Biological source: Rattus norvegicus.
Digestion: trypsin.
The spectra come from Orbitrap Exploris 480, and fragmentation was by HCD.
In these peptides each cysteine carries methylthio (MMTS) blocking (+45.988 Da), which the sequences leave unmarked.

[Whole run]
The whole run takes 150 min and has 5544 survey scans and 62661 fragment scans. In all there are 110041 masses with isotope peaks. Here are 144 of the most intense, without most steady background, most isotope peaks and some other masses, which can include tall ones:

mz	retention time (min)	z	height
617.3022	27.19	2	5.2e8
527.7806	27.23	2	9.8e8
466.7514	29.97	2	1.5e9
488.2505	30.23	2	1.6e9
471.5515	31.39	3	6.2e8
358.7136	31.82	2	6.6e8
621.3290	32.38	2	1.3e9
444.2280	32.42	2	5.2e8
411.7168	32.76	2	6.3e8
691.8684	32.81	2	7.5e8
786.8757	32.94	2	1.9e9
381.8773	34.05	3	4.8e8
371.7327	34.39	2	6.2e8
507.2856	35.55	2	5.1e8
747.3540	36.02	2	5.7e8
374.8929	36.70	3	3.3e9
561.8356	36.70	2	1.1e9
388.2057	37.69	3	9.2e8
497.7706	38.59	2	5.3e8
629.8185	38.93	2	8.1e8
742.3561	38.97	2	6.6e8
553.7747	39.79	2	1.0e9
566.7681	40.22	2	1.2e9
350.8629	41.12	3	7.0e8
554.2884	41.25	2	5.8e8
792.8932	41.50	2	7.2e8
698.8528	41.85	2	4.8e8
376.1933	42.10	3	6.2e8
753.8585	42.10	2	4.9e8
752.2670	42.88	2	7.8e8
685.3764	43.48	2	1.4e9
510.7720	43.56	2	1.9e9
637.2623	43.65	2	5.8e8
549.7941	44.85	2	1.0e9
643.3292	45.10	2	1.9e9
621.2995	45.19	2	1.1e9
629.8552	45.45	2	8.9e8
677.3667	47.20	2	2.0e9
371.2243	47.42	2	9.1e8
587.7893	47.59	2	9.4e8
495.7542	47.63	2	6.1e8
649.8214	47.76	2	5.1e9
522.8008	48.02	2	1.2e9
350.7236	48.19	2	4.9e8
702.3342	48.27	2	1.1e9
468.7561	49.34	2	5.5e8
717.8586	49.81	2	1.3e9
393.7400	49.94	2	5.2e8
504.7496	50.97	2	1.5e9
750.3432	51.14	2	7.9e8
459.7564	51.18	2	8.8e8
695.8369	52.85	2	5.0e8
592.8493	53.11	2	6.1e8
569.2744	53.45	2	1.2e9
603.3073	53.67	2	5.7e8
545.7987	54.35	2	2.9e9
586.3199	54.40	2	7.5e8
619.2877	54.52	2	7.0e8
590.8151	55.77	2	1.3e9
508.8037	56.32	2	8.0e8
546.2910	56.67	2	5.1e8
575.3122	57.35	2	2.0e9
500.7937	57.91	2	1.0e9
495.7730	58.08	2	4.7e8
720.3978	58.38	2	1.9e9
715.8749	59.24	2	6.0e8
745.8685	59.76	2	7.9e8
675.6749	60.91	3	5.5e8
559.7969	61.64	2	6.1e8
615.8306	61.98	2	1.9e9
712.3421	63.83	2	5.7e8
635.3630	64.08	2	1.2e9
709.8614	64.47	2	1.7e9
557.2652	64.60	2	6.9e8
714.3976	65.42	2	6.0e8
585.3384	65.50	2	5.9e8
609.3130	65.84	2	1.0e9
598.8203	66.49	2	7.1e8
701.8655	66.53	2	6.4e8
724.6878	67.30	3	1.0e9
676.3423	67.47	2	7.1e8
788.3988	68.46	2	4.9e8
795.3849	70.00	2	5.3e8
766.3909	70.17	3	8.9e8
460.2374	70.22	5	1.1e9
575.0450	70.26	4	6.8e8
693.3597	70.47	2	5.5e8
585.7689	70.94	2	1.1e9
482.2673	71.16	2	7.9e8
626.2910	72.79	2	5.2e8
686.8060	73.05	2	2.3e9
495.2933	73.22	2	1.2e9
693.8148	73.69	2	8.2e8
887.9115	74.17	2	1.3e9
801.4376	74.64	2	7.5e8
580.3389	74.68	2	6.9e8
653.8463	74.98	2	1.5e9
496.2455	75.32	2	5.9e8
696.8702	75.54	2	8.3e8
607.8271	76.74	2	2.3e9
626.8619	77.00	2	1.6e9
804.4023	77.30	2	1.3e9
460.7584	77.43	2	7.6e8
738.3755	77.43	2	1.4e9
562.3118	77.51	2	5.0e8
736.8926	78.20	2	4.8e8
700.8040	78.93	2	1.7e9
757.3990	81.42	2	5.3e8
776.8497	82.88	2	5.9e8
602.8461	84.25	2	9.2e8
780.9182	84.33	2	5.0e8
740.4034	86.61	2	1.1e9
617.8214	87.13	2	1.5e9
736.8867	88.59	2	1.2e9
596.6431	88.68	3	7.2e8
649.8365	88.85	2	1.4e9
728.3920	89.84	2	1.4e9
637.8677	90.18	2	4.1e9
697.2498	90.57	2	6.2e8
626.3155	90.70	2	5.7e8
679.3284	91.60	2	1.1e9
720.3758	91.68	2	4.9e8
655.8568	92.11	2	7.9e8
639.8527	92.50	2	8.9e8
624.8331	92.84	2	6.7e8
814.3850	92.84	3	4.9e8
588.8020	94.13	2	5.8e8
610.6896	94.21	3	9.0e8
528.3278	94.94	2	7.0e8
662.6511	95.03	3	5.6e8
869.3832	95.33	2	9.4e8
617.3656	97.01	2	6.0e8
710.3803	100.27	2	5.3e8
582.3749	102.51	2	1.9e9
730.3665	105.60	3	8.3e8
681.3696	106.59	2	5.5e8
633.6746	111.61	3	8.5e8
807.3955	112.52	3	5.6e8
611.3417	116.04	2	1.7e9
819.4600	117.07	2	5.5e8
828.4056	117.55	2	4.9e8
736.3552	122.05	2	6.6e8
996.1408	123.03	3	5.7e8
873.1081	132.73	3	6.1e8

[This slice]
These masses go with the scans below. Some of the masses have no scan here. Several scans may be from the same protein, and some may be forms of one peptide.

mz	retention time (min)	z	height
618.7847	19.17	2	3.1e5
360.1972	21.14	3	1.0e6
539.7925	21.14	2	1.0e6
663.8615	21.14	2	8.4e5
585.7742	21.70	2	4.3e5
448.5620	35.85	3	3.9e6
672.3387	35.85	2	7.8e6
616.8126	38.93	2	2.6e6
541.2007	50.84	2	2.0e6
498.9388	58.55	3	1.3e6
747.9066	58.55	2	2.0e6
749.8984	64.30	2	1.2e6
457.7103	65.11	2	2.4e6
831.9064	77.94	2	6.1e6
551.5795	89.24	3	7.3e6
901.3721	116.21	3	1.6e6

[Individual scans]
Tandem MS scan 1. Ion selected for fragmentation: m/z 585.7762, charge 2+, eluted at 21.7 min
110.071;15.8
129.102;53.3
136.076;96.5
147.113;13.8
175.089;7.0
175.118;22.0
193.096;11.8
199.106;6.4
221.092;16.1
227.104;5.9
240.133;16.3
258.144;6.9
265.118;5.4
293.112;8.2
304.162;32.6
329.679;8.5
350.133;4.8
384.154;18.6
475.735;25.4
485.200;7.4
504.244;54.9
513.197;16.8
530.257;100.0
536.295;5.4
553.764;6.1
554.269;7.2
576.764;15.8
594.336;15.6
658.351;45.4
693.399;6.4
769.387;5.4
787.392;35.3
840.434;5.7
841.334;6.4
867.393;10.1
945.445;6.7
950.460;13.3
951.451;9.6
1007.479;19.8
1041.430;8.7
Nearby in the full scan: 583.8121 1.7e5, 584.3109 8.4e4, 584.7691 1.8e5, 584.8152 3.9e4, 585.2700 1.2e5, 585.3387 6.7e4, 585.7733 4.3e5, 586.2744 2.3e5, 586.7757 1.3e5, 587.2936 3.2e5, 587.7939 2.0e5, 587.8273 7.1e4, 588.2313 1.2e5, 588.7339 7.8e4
Labelled peaks: 175.118 -> y1, 304.162 -> y2, 530.257 -> y4, 658.351 -> y5, 329.679 -> y5²⁺, 787.392 -> y6, 950.460 -> y7, 475.735 -> y7²⁺, 1007.479 -> y8, 504.244 -> y8²⁺, 221.092 -> b2, 384.154 -> b3, 513.197 -> b4, 867.393 -> b7, 769.387 -> y6-H2O, 193.096 -> a2, 485.200 -> a4, 576.764 -> precursor-H2O²⁺, 199.106 -> int PE-CO, 227.104 -> int PE, 240.133 -> int EK-H2O, 258.144 -> int EK, 265.118 -> int YE-CO, 293.112 -> int YE, 350.133 -> int GYE, 136.076 -> Y immonium
Plausible peptides:
1. YGYEKPEER	near certain

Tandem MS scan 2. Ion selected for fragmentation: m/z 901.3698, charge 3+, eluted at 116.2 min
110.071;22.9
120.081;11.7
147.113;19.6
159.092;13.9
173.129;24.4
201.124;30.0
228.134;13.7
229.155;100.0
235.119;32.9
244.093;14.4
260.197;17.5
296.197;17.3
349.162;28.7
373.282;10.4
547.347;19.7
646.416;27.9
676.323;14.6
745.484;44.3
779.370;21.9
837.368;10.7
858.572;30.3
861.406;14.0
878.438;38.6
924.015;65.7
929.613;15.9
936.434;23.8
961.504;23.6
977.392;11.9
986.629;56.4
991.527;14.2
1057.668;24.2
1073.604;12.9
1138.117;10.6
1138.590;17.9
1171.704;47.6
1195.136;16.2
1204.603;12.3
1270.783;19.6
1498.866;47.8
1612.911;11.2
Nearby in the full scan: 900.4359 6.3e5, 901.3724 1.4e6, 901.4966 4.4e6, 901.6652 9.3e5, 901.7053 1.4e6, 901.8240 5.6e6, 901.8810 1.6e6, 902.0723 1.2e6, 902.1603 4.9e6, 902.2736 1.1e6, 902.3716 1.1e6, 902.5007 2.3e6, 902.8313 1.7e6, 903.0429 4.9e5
Labelled peaks: 229.155 -> y2, 837.368 -> b7, 936.434 -> b8, 977.392 -> b16²⁺, 110.071 -> H immonium, 159.092 -> W immonium
Plausible peptides:
1. M[+15.9949]SHTLNHVPMPCDWNQWNCAPL	toss-up

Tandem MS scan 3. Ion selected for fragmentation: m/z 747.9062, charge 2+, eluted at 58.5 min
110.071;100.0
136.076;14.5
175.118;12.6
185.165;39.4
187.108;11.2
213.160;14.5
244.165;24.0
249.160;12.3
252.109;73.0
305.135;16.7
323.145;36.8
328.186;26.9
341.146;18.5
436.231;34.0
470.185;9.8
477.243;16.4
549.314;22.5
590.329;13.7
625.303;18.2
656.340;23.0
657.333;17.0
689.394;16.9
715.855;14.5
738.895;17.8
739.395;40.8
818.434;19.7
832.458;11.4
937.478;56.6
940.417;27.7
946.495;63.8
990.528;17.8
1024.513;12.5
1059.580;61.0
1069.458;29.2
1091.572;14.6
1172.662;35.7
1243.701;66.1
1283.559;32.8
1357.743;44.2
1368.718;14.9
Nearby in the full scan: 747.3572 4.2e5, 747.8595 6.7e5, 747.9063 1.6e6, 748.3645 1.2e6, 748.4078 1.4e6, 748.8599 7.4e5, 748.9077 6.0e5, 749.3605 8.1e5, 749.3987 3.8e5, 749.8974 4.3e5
Labelled peaks: 175.118 -> y1, 477.243 -> y4, 590.329 -> y5, 689.394 -> y6, 818.434 -> y7, 946.495 -> y8, 1059.580 -> y9, 1172.662 -> y10, 1243.701 -> y11, 1357.743 -> y12, 252.109 -> b2, 323.145 -> b3, 436.231 -> b4, 549.314 -> b5, 305.135 -> b3-H2O, 738.895 -> precursor-H2O²⁺, 739.395 -> precursor-NH3²⁺, 185.165 -> int VI-CO, 213.160 -> int VI, 110.071 -> H immonium
Plausible peptides:
1. HNALIQEVISQSR	near certain

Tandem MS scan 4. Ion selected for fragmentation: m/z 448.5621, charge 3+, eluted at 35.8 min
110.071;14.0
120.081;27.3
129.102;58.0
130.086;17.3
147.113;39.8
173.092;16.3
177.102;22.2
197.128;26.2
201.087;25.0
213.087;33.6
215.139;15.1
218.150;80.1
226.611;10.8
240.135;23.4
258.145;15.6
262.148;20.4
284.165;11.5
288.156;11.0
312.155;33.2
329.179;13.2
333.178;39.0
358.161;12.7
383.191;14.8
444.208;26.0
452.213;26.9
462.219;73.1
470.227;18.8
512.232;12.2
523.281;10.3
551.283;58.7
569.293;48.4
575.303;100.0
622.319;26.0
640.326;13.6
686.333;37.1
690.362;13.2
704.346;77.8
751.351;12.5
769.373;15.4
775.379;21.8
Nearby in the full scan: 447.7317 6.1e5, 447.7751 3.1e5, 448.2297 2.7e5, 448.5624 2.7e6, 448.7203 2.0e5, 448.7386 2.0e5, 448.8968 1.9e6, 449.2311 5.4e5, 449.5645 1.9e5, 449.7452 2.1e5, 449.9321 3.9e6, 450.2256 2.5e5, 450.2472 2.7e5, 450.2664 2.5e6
Labelled peaks: 147.113 -> y1, 218.150 -> y2, 333.178 -> y3, 462.219 -> y4, 575.303 -> y5, 288.156 -> y5²⁺, 704.346 -> y6, 775.379 -> y7, 258.145 -> b2, 470.227 -> b4, 569.293 -> b5, 640.326 -> b6, 769.373 -> b7, 129.102 -> y1-H2O, 130.086 -> y1-NH3, 444.208 -> y4-H2O, 686.333 -> y6-H2O, 240.135 -> b2-H2O, 452.213 -> b4-H2O, 226.611 -> b4-H2O²⁺, 551.283 -> b5-H2O, 622.319 -> b6-H2O, 312.155 -> b6-NH3²⁺, 173.092 -> int AE-CO, 201.087 -> int AE, 213.087 -> int PD, 358.161 -> int IED, 383.191 -> int PDVA, 512.232 -> int PDVAE
Plausible peptides:
1. EKPDVAEIEDAK	near certain

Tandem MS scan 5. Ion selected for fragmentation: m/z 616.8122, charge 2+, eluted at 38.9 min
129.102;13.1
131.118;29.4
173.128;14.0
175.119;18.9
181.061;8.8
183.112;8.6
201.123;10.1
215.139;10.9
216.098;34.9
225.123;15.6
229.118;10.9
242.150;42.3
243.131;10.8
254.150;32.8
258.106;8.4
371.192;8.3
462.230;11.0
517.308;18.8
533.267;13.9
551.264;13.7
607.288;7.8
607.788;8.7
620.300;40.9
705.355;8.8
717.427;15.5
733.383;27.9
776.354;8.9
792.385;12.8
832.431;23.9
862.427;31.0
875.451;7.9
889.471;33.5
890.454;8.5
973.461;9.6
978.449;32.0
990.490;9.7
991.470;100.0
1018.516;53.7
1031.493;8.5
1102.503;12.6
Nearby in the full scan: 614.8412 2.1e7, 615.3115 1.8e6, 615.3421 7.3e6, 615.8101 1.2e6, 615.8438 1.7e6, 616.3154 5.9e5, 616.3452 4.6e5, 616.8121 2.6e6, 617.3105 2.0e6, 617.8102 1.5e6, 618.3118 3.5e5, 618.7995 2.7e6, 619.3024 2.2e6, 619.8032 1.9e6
Labelled peaks: 175.119 -> y1, 462.230 -> y4, 533.267 -> y5, 620.300 -> y6, 733.383 -> y7, 862.427 -> y8, 991.470 -> y9, 242.150 -> b2, 371.192 -> b3, 973.461 -> y9-H2O, 1102.503 -> y10-NH3, 551.264 -> y10-H2O²⁺, 225.123 -> b2-NH3, 173.128 -> int LS-CO, 183.112 -> int LS-H2O, 201.123 -> int LS, 215.139 -> int EL-CO, 243.131 -> int EL, 258.106 -> int QE
Plausible peptides:
1. LQEELSAATDR	near certain

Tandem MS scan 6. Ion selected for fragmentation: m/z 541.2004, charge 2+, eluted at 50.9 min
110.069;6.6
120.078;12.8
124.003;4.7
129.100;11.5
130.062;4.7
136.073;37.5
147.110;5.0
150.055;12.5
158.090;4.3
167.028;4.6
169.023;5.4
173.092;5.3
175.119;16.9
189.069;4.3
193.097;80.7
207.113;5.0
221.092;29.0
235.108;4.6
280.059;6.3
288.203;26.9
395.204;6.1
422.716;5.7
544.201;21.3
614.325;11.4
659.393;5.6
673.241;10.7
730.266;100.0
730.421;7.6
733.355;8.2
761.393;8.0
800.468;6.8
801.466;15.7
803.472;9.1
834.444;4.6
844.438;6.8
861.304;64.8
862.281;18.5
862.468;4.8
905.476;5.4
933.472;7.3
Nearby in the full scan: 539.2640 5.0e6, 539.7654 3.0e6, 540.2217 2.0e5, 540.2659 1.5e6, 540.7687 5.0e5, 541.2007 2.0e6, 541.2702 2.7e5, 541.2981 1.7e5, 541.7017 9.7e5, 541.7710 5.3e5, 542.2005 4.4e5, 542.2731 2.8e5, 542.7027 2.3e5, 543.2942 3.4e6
Labelled peaks: 175.119 -> y1, 395.204 -> y3, 544.201 -> y4, 673.241 -> y5, 730.266 -> y6, 861.304 -> y7, 221.092 -> b2, 193.097 -> a2, 189.069 -> int MG, 136.073 -> Y immonium
Plausible peptides:
1. GYMGECGYR	near certain

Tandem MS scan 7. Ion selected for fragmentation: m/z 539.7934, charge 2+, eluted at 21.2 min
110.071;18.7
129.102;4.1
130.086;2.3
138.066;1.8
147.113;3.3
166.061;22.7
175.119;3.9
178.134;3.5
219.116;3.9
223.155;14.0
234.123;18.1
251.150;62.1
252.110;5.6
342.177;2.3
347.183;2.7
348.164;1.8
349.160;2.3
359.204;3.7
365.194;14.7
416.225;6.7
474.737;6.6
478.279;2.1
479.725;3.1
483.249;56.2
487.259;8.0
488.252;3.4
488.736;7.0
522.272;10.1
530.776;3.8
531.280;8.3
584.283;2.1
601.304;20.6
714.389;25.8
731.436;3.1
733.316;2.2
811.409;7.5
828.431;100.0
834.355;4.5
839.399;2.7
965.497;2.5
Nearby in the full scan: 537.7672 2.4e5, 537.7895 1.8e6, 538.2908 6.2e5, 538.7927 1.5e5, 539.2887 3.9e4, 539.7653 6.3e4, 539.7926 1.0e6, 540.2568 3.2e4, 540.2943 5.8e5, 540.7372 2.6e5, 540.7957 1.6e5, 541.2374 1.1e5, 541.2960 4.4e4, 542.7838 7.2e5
Labelled peaks: 175.119 -> y1, 359.204 -> y3, 416.225 -> y4, 487.259 -> y5, 601.304 -> y6, 714.389 -> y7, 828.431 -> y8, 965.497 -> y9, 483.249 -> y9²⁺, 251.150 -> b2, 365.194 -> b3, 478.279 -> b4, 342.177 -> y3-NH3, 584.283 -> y6-NH3, 811.409 -> y8-NH3, 474.737 -> y9-NH3²⁺, 347.183 -> b3-H2O, 348.164 -> b3-NH3, 223.155 -> a2, 531.280 -> precursor-NH3²⁺, 252.110 -> int HN, 110.071 -> H immonium
Plausible peptides:
1. LHNLNAGPSR	near certain

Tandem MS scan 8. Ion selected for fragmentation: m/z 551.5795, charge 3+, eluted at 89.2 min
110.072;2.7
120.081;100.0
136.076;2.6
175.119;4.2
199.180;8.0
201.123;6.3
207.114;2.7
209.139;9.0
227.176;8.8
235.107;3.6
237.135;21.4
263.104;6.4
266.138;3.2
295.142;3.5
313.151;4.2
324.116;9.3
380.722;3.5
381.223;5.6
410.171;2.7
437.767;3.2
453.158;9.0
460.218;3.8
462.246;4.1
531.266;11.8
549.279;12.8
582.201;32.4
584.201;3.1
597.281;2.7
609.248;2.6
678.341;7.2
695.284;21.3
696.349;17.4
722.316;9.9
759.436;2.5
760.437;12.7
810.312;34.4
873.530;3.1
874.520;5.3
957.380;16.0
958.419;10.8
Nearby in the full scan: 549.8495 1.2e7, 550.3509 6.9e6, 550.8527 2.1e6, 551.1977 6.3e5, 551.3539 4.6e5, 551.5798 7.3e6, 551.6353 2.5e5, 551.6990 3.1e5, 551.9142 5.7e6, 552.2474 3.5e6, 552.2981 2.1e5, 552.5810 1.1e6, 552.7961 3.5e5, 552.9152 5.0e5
Labelled peaks: 175.119 -> y1, 324.116 -> y2, 453.158 -> y3, 582.201 -> y4, 695.284 -> y5, 810.312 -> y6, 957.380 -> y7, 237.135 -> b2, 462.246 -> b5, 549.279 -> b6, 696.349 -> b7, 531.266 -> b6-H2O, 266.138 -> b6-H2O²⁺, 678.341 -> b7-H2O, 209.139 -> a2, 207.114 -> int SF-CO, 235.107 -> int SF, 263.104 -> int FD, 295.142 -> int FF, 313.151 -> int PGAS, 410.171 -> int FFD, 460.218 -> int PGASF, 110.072 -> H immonium, 120.081 -> F immonium
Plausible peptides:
1. HVPGASFFDIEECR	near certain

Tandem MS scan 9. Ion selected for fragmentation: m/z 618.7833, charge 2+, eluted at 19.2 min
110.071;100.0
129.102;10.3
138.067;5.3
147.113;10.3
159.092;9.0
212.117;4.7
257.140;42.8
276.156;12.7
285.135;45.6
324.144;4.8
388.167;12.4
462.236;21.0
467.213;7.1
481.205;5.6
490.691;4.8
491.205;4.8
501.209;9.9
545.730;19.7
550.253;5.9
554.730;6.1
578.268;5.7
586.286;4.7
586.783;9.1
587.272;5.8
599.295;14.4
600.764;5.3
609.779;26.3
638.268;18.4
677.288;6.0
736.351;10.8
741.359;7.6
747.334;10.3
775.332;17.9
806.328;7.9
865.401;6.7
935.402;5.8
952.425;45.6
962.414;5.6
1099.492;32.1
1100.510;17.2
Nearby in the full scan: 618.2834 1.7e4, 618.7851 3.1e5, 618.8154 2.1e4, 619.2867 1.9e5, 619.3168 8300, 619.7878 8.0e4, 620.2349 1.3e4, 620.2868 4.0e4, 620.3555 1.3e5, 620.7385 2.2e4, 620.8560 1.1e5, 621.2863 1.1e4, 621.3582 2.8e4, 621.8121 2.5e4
Labelled peaks: 147.113 -> y1, 276.156 -> y2, 462.236 -> y3, 599.295 -> y4, 736.351 -> y5, 865.401 -> y6, 952.425 -> y7, 1099.492 -> y8, 550.253 -> y8²⁺, 285.135 -> b2, 501.209 -> b4, 638.268 -> b5, 775.332 -> b6, 388.167 -> b6²⁺, 481.205 -> b7²⁺, 545.730 -> b8²⁺, 129.102 -> y1-H2O, 935.402 -> y7-NH3, 257.140 -> a2, 747.334 -> a6, 609.779 -> precursor-H2O²⁺, 324.144 -> int HW, 110.071 -> H immonium, 159.092 -> W immonium
Plausible peptides:
1. HFSEHHWEK	near certain

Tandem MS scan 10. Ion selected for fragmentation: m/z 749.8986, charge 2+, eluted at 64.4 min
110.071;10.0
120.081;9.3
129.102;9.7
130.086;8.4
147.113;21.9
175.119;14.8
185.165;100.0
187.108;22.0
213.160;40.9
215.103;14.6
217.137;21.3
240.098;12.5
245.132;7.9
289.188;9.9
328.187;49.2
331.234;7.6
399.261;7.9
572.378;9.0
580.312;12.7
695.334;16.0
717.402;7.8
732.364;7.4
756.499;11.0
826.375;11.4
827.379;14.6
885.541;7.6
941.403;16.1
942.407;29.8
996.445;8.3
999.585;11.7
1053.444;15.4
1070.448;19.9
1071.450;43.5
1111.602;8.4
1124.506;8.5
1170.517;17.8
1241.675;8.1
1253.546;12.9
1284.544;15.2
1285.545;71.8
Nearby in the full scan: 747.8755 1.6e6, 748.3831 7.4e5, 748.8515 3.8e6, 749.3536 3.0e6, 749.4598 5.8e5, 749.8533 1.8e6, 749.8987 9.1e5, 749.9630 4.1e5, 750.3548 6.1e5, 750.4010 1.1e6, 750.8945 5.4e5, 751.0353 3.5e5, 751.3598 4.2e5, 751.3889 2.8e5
Labelled peaks: 147.113 -> y1, 331.234 -> y3, 572.378 -> y5, 756.499 -> y7, 885.541 -> y8, 999.585 -> y9, 1241.675 -> y11, 129.102 -> y1-H2O, 130.086 -> y1-NH3, 240.098 -> b2-H2O
Plausible peptides:
1. EQNQNEALLQAIK	very likely

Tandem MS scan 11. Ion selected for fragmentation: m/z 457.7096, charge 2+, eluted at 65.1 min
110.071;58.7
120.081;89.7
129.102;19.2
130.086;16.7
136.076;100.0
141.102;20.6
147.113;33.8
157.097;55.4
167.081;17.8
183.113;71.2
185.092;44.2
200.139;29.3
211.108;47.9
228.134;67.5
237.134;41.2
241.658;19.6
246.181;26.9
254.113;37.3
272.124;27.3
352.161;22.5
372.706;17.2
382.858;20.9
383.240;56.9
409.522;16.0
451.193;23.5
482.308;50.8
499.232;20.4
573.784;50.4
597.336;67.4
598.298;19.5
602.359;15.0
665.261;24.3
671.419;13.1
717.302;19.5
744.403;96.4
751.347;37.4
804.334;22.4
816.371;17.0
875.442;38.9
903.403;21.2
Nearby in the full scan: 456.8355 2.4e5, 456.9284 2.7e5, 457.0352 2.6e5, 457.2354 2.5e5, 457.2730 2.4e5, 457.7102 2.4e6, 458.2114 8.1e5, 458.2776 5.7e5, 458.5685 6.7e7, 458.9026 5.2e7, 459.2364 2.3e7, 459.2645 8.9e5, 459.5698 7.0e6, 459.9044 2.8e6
Labelled peaks: 147.113 -> y1, 602.359 -> y5, 751.347 -> y6, 129.102 -> y1-H2O, 130.086 -> y1-NH3, 136.076 -> Y immonium
Plausible peptides:
1. YCDNLLK	very likely

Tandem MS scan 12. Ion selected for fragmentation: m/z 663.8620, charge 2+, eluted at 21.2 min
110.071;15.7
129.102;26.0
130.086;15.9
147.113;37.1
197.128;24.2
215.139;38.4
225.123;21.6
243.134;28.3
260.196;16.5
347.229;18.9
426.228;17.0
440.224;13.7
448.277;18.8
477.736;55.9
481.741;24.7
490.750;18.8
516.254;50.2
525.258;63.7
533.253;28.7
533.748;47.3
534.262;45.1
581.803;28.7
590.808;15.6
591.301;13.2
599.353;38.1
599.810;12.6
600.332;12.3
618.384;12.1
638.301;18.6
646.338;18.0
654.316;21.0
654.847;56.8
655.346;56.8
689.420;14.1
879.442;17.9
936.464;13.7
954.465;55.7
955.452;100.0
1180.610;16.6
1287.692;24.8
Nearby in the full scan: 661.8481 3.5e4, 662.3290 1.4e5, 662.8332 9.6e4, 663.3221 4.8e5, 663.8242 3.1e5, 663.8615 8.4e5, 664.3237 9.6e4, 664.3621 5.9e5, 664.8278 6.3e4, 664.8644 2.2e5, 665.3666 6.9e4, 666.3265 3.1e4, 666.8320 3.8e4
Labelled peaks: 147.113 -> y1, 260.196 -> y2, 347.229 -> y3, 448.277 -> y4, 618.384 -> y6, 689.420 -> y7, 638.301 -> b5, 879.442 -> b8, 440.224 -> b8²⁺, 490.750 -> b9²⁺, 534.262 -> b10²⁺, 1180.610 -> b11, 590.808 -> b11²⁺, 129.102 -> y1-H2O, 130.086 -> y1-NH3, 481.741 -> b9-H2O²⁺, 525.258 -> b10-H2O²⁺, 581.803 -> b11-H2O²⁺, 654.847 -> precursor-H2O²⁺, 655.346 -> precursor-NH3²⁺, 197.128 -> int LT-H2O, 215.139 -> int LT, 110.071 -> H immonium
Plausible peptides:
1. REQSHAGLTSLK	near certain

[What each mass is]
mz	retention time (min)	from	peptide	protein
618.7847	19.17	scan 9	HFSEHHWEK	Sec16b
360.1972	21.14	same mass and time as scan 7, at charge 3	LHNLNAGPSR	Gpd2
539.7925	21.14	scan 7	LHNLNAGPSR	Gpd2
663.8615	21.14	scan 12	REQSHAGLTSLK	Urad
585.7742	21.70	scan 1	YGYEKPEER	Ube2g1
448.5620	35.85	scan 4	EKPDVAEIEDAK	Hmgn5
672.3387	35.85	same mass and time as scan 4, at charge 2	EKPDVAEIEDAK	Hmgn5
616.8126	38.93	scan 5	LQEELSAATDR	Rufy1
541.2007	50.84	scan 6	GYMGECGYR	Gpt2
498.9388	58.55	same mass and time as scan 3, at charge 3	HNALIQEVISQSR	Cul2
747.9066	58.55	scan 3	HNALIQEVISQSR	Cul2
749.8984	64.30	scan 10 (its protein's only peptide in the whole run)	EQNQNEALLQAIK	Ttc4 (rests on one peptide)
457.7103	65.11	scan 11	YCDNLLK	Cul2
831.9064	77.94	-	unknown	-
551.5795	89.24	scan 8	HVPGASFFDIEECR	Tst
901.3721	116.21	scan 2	M[+15.9949]SHTLNHVPMPCDWNQWNCAPL (uncertain)	Glyatl1, if the peptide is right

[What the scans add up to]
- Scans 3 and 11: 2 peptides of Cullin 2 (Cul2, D4A0H4). These scans cover residues 394-400 and 696-708 of its 745 residues.